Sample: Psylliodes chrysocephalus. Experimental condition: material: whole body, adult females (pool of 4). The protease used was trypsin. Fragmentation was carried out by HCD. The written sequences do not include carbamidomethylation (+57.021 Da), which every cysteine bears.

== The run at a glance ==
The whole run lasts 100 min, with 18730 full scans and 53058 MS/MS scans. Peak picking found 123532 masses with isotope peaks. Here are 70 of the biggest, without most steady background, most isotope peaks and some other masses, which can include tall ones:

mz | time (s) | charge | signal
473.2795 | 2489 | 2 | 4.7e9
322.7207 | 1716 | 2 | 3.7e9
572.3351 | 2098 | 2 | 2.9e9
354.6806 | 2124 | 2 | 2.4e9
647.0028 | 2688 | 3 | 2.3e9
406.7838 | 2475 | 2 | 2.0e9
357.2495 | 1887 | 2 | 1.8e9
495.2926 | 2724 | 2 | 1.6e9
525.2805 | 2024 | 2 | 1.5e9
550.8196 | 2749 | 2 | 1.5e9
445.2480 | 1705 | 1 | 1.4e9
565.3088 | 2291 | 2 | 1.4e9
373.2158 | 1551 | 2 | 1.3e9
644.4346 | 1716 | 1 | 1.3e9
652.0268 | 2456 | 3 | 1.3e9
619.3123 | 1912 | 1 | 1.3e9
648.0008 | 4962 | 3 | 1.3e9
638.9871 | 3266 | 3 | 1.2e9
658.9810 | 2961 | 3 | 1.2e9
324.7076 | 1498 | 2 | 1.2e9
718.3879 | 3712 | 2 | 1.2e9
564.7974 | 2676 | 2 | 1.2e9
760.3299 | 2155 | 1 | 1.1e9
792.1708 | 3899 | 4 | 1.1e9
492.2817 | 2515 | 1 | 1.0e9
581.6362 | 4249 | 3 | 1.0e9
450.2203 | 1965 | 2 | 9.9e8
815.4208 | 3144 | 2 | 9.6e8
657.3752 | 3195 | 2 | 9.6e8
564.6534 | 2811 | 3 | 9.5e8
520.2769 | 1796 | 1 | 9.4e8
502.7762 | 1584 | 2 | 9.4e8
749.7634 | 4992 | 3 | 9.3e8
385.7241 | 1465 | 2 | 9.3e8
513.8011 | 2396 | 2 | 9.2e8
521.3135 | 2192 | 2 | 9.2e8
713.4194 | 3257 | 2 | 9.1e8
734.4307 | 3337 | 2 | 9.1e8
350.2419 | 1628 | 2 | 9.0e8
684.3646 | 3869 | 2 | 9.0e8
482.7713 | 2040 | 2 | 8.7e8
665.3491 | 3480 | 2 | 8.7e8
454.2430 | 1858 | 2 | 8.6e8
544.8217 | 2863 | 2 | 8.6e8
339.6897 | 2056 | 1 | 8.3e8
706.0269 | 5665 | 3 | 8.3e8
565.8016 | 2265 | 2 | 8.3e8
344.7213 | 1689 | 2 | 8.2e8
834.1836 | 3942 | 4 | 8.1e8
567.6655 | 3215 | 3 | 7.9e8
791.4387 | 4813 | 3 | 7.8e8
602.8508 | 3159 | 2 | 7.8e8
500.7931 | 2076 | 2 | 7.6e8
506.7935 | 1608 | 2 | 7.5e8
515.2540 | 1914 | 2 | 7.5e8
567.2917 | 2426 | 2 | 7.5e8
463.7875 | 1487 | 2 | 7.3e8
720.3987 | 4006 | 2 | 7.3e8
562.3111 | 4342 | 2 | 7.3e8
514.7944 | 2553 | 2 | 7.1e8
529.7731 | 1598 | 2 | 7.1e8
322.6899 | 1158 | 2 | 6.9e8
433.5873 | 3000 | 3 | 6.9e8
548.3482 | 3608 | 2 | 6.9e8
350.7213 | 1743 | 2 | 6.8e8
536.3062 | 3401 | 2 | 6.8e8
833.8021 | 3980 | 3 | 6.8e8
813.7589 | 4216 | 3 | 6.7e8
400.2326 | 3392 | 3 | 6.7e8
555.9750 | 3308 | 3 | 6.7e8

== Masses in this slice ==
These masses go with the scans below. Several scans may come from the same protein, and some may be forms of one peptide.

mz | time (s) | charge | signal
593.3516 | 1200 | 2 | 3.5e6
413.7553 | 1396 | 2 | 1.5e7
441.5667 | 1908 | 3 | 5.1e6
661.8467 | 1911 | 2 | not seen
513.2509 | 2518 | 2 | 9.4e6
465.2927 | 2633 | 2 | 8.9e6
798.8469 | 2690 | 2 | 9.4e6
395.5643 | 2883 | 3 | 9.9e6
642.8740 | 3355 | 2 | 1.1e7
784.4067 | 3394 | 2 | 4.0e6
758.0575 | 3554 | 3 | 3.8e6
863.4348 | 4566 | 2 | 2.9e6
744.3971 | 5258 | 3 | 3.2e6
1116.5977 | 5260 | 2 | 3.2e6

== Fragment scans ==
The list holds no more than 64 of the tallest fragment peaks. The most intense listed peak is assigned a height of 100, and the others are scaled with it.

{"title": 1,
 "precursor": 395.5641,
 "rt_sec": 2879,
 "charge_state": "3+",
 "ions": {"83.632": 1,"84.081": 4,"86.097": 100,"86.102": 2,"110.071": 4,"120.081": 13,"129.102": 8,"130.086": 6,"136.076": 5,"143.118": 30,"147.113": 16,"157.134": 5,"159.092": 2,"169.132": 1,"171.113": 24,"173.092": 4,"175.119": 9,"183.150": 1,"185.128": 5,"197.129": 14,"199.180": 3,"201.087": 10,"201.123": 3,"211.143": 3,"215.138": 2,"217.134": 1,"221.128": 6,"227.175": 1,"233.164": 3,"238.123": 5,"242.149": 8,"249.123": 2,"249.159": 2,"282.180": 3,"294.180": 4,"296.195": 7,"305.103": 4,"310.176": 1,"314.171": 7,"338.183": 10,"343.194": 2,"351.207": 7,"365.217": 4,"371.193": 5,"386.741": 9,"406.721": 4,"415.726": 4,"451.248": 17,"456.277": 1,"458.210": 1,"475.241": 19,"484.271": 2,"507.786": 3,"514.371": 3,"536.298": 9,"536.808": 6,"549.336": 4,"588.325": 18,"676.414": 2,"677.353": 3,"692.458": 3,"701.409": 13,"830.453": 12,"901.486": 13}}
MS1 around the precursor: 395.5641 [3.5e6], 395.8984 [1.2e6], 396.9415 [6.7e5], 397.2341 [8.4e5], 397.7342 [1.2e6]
Top hit: IGLAELIHYR
Conf.: 0.99
Peak assignments:
86.097,imm L/I
143.118,a2
171.113,b2
475.241,y3
588.325,y4
451.248,y7++
701.409,y5
901.486,y7
830.453,y6
338.183,y2
201.087,int(AE)
175.119,y1
536.298,y9++
242.149,int(GLA)
351.207,y5++
314.171,int(LAE)
157.134,int(LA-CO)
185.128,int(LA)
371.193,int(GLAE)
238.123,y3++
136.076,imm Y
406.721,y6-H2O++
110.071,imm H
173.092,int(AE-CO)
415.726,y6++
199.180,int(LI-CO)
507.786,y8++
484.271,b5
458.210,y3-NH3
227.175,int(LI)

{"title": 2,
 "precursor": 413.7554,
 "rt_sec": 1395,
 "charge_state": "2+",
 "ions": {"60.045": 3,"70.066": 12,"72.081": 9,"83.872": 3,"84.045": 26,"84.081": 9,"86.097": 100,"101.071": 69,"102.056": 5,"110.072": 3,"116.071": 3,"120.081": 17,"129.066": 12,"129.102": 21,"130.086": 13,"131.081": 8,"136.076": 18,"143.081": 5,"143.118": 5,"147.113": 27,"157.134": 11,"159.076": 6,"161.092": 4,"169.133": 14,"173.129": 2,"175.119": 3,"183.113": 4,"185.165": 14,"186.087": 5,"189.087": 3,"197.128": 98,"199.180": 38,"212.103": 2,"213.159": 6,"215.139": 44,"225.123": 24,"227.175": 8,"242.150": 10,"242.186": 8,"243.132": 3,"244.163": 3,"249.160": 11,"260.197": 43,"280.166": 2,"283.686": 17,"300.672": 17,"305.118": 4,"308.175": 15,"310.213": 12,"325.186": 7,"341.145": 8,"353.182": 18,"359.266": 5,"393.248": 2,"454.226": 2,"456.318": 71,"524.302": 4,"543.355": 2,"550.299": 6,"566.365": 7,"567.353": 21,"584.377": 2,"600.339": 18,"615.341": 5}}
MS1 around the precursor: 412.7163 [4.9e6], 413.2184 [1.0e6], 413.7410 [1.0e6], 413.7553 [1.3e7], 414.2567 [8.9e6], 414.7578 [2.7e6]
Top hit: EIQPVLK
Conf.: 0.98
Peak assignments:
86.097,imm L/I
197.128,int(PV)
456.318,y4
101.071,imm Q
215.139,a2
260.197,y2
147.113,y1
84.045,imm E-H2O
225.123,b2-H2O
567.353,y5-NH3
129.102,y1-H2O
353.182,b3-H2O
169.133,int(PV-CO)
185.165,int(VL-CO)
130.086,y1-NH3
70.066,imm P
310.213,int(PVL)
242.150,int(IQ)
72.081,imm V
84.081,imm K-NH3
242.186,y2-H2O
325.186,int(QPV)
213.159,int(VL)
102.056,a1
359.266,y3
243.132,b2
584.377,y5

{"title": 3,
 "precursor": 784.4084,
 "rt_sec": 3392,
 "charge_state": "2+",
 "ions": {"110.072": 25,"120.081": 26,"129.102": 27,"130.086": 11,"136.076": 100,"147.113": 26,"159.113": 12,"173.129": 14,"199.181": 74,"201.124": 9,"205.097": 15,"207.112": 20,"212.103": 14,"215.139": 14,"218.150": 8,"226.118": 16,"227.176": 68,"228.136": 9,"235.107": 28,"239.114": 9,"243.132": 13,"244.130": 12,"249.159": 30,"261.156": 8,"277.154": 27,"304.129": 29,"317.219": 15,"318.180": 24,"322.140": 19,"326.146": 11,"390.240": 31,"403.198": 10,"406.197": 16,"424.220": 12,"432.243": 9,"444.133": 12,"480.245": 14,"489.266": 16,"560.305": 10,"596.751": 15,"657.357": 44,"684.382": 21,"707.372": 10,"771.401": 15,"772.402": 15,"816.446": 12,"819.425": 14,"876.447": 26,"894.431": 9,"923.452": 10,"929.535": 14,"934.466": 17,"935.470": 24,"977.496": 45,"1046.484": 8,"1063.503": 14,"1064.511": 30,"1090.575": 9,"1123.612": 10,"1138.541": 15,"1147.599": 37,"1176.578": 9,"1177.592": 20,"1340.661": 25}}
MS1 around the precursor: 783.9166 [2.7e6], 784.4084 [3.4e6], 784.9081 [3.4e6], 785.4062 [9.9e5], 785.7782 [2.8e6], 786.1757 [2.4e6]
Top hit: YASVGITGPLEFDAK
Conf.: 0.90
Peak assignments:
136.076,imm Y
977.496,y9
1147.599,y11
304.129,b3-H2O
235.107,b2
129.102,y1-H2O
876.447,y8
147.113,y1
120.081,imm F
207.112,a2
322.140,b3
226.118,int(SVG-H2O)
819.425,y7
480.245,y4
244.130,int(SVG)
130.086,y1-NH3
403.198,b4-H2O
1090.575,y10
201.124,y2-NH3
218.150,y2

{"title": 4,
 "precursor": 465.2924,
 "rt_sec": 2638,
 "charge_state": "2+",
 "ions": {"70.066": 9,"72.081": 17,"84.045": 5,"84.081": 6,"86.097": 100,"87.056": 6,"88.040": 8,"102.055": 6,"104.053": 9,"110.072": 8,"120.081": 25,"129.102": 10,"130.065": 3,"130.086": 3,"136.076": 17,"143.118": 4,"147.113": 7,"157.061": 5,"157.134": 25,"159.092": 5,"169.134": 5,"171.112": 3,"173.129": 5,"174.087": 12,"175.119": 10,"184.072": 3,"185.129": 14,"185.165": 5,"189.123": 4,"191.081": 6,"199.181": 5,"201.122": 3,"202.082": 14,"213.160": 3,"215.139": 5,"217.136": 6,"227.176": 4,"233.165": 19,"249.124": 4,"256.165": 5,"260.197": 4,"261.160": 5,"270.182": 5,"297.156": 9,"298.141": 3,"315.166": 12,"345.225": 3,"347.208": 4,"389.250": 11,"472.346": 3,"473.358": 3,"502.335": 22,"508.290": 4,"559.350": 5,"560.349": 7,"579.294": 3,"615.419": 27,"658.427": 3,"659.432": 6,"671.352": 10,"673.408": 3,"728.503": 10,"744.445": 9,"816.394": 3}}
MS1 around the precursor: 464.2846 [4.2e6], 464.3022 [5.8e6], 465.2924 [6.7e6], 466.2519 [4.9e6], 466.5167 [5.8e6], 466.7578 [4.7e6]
Top hit: NSLLLTLR
Conf.: 0.99
Peak assignments:
86.097,imm L/I
615.419,y5
502.335,y4
202.082,b2
315.166,b3
174.087,a2
389.250,y3
175.119,y1
728.503,y6
297.156,b3-H2O
87.056,a1
199.181,int(LL-CO)
173.129,int(SL-CO)
215.139,int(LT)
227.176,int(LL)
201.122,int(SL)
298.141,b3-NH3
184.072,b2-H2O

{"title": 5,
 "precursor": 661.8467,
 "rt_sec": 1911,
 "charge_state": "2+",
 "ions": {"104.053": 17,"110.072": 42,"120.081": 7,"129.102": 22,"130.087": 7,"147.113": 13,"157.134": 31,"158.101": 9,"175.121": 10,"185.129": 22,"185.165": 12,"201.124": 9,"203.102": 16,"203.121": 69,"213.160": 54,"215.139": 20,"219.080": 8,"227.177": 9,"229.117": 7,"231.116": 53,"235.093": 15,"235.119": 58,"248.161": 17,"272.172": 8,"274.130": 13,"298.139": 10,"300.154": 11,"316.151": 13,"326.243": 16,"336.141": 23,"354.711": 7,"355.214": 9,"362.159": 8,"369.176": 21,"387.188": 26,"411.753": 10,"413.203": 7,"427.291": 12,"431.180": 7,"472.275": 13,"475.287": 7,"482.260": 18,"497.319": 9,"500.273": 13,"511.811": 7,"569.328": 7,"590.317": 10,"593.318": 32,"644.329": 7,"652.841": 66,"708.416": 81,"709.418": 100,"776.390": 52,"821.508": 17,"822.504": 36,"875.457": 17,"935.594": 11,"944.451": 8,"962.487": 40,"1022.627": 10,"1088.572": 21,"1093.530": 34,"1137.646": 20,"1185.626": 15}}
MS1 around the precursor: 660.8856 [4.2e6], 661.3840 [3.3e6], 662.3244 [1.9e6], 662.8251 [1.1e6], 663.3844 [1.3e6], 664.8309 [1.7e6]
Top hit: HPGGAEWLNLTK
Conf.: 0.90
Peak assignments:
652.841,precursor-H2O++
235.119,b2
110.072,imm H
593.318,y11++
129.102,y1-H2O
1088.572,y10
248.161,y2
1185.626,y11
147.113,y1
274.130,b3-H2O
475.287,y4
130.087,y1-NH3

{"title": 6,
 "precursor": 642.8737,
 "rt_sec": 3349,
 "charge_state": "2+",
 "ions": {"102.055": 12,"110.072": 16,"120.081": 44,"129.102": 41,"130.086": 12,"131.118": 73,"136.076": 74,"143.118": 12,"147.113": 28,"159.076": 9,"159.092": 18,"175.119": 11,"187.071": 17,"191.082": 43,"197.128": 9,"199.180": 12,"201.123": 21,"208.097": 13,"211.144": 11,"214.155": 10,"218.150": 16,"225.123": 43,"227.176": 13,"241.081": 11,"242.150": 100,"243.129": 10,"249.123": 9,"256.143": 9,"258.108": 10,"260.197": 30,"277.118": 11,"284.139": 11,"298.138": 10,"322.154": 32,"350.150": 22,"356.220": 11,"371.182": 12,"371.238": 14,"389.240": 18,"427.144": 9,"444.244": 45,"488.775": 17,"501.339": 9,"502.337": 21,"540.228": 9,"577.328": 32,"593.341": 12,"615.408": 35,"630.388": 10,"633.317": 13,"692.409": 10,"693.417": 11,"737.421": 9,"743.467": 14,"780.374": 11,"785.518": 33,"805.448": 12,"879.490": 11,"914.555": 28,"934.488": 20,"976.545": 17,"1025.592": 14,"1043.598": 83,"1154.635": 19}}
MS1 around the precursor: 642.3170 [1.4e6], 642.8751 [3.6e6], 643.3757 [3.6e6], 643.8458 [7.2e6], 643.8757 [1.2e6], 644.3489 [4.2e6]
Top hit: LQEEGILLELK
Conf.: 0.99
Peak assignments:
242.150,b2
1043.598,y9
225.123,b2-NH3
129.102,y1-H2O
615.408,y5
785.518,y7
577.328,y10-H2O++
260.197,y2
147.113,y1
914.555,y8
1154.635,y10-NH3
389.240,y3
1025.592,y9-H2O
102.055,imm E
130.086,y1-NH3
356.220,int(LLE)
879.490,b8-NH3
214.155,a2
540.228,b5-NH3

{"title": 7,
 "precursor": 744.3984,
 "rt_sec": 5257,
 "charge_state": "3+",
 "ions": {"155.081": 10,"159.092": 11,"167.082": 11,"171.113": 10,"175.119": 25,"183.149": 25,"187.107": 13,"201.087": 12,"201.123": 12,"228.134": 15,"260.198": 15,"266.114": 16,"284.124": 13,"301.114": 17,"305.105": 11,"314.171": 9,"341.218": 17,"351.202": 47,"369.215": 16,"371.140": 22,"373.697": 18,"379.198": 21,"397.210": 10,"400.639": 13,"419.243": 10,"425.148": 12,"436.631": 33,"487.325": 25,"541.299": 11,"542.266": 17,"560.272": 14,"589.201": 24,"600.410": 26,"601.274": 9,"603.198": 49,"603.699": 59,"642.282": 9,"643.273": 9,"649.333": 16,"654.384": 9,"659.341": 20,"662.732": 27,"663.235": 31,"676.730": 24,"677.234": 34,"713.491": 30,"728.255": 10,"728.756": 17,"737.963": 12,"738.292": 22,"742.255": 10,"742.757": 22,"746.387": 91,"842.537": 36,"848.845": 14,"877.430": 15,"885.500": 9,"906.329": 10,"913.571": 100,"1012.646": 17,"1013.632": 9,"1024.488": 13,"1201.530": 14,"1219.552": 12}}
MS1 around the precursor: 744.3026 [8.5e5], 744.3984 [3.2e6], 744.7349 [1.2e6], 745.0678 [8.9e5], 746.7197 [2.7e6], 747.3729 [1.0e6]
Top hit: EGPIYVTDENTVAEIINILK
Conf.: 0.99
Peak assignments:
913.571,y8
842.537,y7
713.491,y6
600.410,y5
487.325,y4
379.198,b4-H2O
659.341,b6
341.218,int(IIN)
542.266,b5-H2O
1012.646,y9
369.215,a4
266.114,b3-H2O
260.198,y2
560.272,b5
1201.530,b11-H2O
284.124,b3
1219.552,b11
397.210,b4
314.171,int(AEI)

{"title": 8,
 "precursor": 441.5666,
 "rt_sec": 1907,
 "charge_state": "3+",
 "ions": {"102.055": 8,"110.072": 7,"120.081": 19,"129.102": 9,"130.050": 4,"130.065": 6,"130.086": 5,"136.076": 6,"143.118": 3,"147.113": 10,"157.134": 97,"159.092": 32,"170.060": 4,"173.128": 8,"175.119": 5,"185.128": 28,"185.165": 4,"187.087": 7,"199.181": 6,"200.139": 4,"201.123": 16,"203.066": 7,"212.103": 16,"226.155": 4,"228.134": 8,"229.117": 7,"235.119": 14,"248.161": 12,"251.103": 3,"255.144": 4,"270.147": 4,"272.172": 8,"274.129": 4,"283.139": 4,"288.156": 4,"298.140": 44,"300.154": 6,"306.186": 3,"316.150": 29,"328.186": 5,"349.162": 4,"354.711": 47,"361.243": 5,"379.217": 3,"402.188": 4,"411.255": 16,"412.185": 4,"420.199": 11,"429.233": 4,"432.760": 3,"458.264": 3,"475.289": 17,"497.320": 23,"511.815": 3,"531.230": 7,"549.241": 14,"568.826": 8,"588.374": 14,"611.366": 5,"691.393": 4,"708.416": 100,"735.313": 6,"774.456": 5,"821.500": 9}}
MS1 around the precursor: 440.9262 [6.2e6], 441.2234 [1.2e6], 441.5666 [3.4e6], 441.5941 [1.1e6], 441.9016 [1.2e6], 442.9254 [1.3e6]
The same neutral mass as scan 5, in a different charge state and at about the same time. Recurring here: scan 5's b2, y1, y2 and y4.
Top hit: HPGGAEWLNLTK
Conf.: 0.99
Peak assignments:
159.092,imm W
475.289,y4
212.103,int(PGG)
235.119,b2
549.241,b6
588.374,y5
248.161,y2
420.199,b5
147.113,y1
129.102,y1-H2O
102.055,imm E
531.230,b6-H2O
110.072,imm H
735.313,b7
361.243,y3
774.456,y6
130.086,y1-NH3
274.129,b3-H2O
402.188,b5-H2O
283.139,int(PGGA)
349.162,b4
412.185,int(PGGAE)
379.217,y6-NH3++
458.264,y4-NH3
Apparently also in the isolation window: ALDSIIPNPKPR (3+, m/z 440.93): y1 175.119, b2 185.128, y2 272.172, b3 300.154, y4 497.320, y5 611.366, y6 708.416, y7 821.500

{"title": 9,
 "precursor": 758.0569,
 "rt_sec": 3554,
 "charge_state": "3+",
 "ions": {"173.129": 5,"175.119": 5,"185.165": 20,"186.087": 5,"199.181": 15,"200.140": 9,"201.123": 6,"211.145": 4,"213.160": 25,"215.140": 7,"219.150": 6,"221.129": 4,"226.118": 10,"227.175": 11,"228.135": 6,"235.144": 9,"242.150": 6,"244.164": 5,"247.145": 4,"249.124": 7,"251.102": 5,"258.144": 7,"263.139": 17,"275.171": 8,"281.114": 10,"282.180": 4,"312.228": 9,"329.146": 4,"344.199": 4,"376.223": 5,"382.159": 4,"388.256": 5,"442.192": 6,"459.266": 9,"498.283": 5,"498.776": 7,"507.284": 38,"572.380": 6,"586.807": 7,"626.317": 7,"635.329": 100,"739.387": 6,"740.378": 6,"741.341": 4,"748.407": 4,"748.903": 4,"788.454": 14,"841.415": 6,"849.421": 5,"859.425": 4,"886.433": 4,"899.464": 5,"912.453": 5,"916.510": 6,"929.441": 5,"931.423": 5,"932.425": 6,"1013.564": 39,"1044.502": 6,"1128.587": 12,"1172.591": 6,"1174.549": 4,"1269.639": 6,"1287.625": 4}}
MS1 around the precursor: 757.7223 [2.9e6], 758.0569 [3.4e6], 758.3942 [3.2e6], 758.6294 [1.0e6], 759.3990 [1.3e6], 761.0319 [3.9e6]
Top hit: VLVMDEATANVDPQTDALIQK with an M+1 precursor
Conf.: 0.99
Peak assignments:
1013.564,y9
507.284,y9++
213.160,b2
185.165,a2
788.454,y7
1128.587,y10
312.228,b3
275.171,y2
258.144,y2-NH3
626.317,int(PQTDAL)
498.776,y9-NH3++
572.380,y5
1044.502,b10
442.192,int(DPQT)
841.415,b8-H2O
916.510,y8
912.453,b9-H2O
388.256,y3
498.283,y9-H2O++
344.199,int(LVM)
859.425,b8
329.146,int(NVD)

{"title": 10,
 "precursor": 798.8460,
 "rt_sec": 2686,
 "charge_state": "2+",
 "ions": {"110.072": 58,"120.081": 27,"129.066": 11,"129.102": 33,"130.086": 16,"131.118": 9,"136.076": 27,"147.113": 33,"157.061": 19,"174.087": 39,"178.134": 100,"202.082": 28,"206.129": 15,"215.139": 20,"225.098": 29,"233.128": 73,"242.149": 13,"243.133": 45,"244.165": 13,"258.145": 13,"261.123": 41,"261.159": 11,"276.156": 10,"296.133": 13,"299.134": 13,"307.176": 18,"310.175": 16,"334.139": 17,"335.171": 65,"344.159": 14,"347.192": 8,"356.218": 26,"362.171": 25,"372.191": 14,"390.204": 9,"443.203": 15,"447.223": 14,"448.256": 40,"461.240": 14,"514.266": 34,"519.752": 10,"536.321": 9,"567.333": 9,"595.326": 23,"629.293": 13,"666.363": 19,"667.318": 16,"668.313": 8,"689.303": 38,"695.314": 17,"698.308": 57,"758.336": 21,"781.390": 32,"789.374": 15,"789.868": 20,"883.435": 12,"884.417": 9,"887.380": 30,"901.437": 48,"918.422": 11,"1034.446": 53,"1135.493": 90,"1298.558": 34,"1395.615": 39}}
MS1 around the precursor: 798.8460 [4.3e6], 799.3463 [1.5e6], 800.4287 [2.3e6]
Top hit: NSPYTFEEDGFYK
Conf.: 0.99
Peak assignments:
1135.493,y9
698.308,y11++
1034.446,y8
174.087,a2
1395.615,y11
689.303,y11-H2O++
1298.558,y10
514.266,y4
147.113,y1
129.102,y1-H2O
887.380,y7
202.082,b2
136.076,imm Y
120.081,imm F
362.171,int(PYT)
758.336,y6
310.175,y2
130.086,y1-NH3
344.159,int(PYT-H2O)
299.134,b3
629.293,y5

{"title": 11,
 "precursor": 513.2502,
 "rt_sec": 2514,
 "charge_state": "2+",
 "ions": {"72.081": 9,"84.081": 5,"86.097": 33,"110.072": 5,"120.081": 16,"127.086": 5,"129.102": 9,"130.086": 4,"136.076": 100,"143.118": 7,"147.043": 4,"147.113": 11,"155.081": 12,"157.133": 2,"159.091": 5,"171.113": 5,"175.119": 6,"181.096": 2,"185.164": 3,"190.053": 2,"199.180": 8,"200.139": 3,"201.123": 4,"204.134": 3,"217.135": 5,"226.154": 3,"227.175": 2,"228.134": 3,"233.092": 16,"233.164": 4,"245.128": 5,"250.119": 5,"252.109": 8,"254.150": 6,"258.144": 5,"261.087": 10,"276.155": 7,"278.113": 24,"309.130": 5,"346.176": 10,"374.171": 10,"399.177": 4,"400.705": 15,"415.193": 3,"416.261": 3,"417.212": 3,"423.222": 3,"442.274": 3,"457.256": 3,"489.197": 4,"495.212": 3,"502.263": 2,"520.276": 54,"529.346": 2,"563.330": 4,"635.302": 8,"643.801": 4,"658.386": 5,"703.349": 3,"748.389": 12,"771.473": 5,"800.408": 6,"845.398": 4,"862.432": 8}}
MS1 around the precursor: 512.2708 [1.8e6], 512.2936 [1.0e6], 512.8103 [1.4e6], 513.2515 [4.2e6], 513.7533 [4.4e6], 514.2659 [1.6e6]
Top hit: YNLDPFEK
Conf.: 0.99
Peak assignments:
136.076,imm Y
520.276,y4
86.097,imm L/I
278.113,b2
120.081,imm F
748.389,y6
147.113,y1
261.087,b2-NH3
374.171,b3-NH3
129.102,y1-H2O
862.432,y7
635.302,y5
276.155,y2
258.144,y2-H2O
84.081,imm K-NH3
245.128,int(PF)
250.119,a2
217.135,int(PF-CO)
845.398,y7-NH3
130.086,y1-NH3
489.197,b4-NH3
228.134,int(NL)
423.222,y3
200.139,int(NL-CO)
502.263,y4-H2O

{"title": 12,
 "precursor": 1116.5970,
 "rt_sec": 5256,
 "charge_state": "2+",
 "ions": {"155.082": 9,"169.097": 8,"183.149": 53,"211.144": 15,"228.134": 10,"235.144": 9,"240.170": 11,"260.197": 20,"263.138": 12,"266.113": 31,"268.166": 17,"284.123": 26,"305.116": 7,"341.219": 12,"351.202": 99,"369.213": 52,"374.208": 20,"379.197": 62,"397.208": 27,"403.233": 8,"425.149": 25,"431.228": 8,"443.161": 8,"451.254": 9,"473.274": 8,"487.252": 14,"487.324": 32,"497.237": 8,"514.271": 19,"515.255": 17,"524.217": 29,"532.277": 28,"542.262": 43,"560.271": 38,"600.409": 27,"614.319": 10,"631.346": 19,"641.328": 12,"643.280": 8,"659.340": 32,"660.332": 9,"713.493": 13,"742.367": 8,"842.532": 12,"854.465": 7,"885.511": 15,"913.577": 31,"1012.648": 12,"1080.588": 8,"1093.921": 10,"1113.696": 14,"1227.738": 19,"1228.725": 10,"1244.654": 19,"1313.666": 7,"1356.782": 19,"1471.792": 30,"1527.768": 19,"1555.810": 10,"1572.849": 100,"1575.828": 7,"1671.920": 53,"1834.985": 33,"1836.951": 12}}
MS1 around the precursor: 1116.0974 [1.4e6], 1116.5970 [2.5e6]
Top hit: EGPIYVTDENTVAEIINILK with an M+1 precursor
Conf.: 0.99
Peak assignments:
1572.849,y14
379.197,b4-H2O
183.149,int(PI-CO)
1671.920,y15
369.213,a4
542.262,b5-H2O
560.271,b5
1834.985,y16
487.324,y4
659.340,b6
266.113,b3-H2O
913.577,y8
1471.792,y13
532.277,a5
397.208,b4
600.409,y5
284.123,b3
374.208,int(PIY)
260.197,y2
631.346,a6
1227.738,y11
1356.782,y12
268.166,int(GPI)
211.144,int(PI)
1113.696,y10
713.493,y6
842.532,y7
341.219,int(IIN)
1012.648,y9
263.138,int(YV)
641.328,b6-H2O
1555.810,y14-NH3
228.134,int(IN)
155.082,int(GP)
235.144,int(YV-CO)
431.228,int(GPIY)
473.274,int(PIYV)

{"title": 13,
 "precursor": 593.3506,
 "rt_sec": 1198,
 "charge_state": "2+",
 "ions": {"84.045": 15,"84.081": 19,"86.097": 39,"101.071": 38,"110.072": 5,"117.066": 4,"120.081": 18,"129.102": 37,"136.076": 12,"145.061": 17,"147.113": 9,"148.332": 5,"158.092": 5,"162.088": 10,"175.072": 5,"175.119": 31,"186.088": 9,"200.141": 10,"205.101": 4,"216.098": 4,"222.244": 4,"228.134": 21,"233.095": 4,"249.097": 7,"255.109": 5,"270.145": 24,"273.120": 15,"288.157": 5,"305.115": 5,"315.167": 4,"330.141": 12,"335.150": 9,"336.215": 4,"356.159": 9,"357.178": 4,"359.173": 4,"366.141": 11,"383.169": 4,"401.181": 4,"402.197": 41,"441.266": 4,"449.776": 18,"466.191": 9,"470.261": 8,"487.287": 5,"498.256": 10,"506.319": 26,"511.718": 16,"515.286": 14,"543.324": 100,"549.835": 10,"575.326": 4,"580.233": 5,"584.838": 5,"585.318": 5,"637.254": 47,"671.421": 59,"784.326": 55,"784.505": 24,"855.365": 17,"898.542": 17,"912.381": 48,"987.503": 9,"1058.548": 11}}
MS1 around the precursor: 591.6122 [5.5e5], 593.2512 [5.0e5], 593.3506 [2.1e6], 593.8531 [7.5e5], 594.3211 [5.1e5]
Top hit: SSLNIKPVATR
Conf.: 0.99
Peak assignments:
543.324,y5
671.421,y6
402.197,b4
86.097,imm L/I
175.119,y1
506.319,y9++
784.505,y7
270.145,b3-H2O
228.134,int(LN)
84.081,imm K-NH3
449.776,y8++
898.542,y8
515.286,b5
549.835,y10++
498.256,b5-NH3
200.141,int(LN-CO)
487.287,a5
175.072,b2
158.092,y1-NH3
288.157,b3
584.838,precursor-NH3++
441.266,y8-NH3++
336.215,y6++
315.167,int(SLN)

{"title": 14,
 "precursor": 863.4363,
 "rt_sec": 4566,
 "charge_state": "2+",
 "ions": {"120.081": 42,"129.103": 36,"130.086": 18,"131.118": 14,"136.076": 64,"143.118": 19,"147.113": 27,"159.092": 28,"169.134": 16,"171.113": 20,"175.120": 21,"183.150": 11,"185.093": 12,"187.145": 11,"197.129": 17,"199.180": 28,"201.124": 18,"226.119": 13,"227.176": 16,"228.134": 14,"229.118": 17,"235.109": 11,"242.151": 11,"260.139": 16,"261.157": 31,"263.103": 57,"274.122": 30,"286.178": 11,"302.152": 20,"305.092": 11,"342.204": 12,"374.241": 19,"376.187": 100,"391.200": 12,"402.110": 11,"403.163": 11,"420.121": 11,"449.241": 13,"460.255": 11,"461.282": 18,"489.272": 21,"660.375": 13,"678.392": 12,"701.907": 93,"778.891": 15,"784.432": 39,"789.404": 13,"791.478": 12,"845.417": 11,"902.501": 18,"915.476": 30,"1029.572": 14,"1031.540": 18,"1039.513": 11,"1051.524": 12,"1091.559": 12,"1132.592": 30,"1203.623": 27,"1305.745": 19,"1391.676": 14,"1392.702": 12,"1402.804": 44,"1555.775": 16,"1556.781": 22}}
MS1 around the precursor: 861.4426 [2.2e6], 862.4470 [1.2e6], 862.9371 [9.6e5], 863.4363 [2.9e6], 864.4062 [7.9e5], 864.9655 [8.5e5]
Top hit: AVYGMATELESILGDR with an M+1 precursor
Conf.: 0.90
Peak assignments:
136.076,imm Y
1132.592,y10
1203.623,y11
175.120,y1
171.113,b2
143.118,a2
1031.540,y9
902.501,y8
1391.676,y13
789.404,y7
660.375,y6
391.200,b4
460.255,y4

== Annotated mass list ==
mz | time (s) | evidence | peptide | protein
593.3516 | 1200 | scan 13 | SSLNIKPVATR | Cytochrome b5-related protein (A0A9P0D0U0)
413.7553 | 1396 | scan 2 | EIQPVLK | Cytochrome b5-related protein (A0A9P0D0U0)
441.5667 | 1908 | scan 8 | HPGGAEWLNLTK | Cytochrome b5-related protein (A0A9P0D0U0)
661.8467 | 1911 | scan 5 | HPGGAEWLNLTK | Cytochrome b5-related protein (A0A9P0D0U0)
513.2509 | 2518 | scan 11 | YNLDPFEK | Uncharacterized protein (A0A9P0CGI8)
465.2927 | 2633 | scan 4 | NSLLLTLR | Glutamate receptor ionotropic, kainate 2 (A0A9P0G6A4)
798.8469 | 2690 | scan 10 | NSPYTFEEDGFYK | Cytochrome b5-related protein (A0A9P0D0U0)
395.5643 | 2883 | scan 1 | IGLAELIHYR | Glutamate receptor ionotropic, kainate 2 (A0A9P0G6A4)
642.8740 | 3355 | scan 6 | LQEEGILLELK | Glutamate receptor ionotropic, kainate 2 (A0A9P0G6A4)
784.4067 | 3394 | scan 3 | YASVGITGPLEFDAK | Glutamate receptor ionotropic, kainate 2 (A0A9P0G6A4)
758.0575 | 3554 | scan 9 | VLVMDEATANVDPQTDALIQK with an M+1 precursor | Uncharacterized protein (A0A9P0CGI8)
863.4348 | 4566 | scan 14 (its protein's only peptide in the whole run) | AVYGMATELESILGDR with an M+1 precursor | Glycerate kinase (A0A9P0GDM2) (rests on one peptide)
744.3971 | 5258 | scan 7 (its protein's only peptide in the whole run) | EGPIYVTDENTVAEIINILK | Copper homeostasis protein cutC homolog (A0A9P0CGB6) (rests on one peptide)
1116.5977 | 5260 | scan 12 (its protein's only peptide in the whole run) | EGPIYVTDENTVAEIINILK with an M+1 precursor | Copper homeostasis protein cutC homolog (A0A9P0CGB6) (rests on one peptide)

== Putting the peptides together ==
- Scans 1, 3, 4 and 6: 4 peptides of Glutamate receptor ionotropic, kainate 2 (PSYICH_LOCUS4845, A0A9P0G6A4). These scans cover residues 280-289, 342-356, 585-592 and 761-771 of its 857 residues.
- Scans 2, 5, 8, 10 and 13: 4 peptides of Cytochrome b5-related protein (PSYICH_LOCUS10420, A0A9P0D0U0). These scans cover residues 11-21, 62-73, 107-119 and 124-130 of its 441 residues.
- Scans 9 and 11: 2 peptides of Uncharacterized protein (PSYICH_LOCUS892, A0A9P0CGI8). These scans cover residues 1194-1201 and 1254-1274 of its 1371 residues.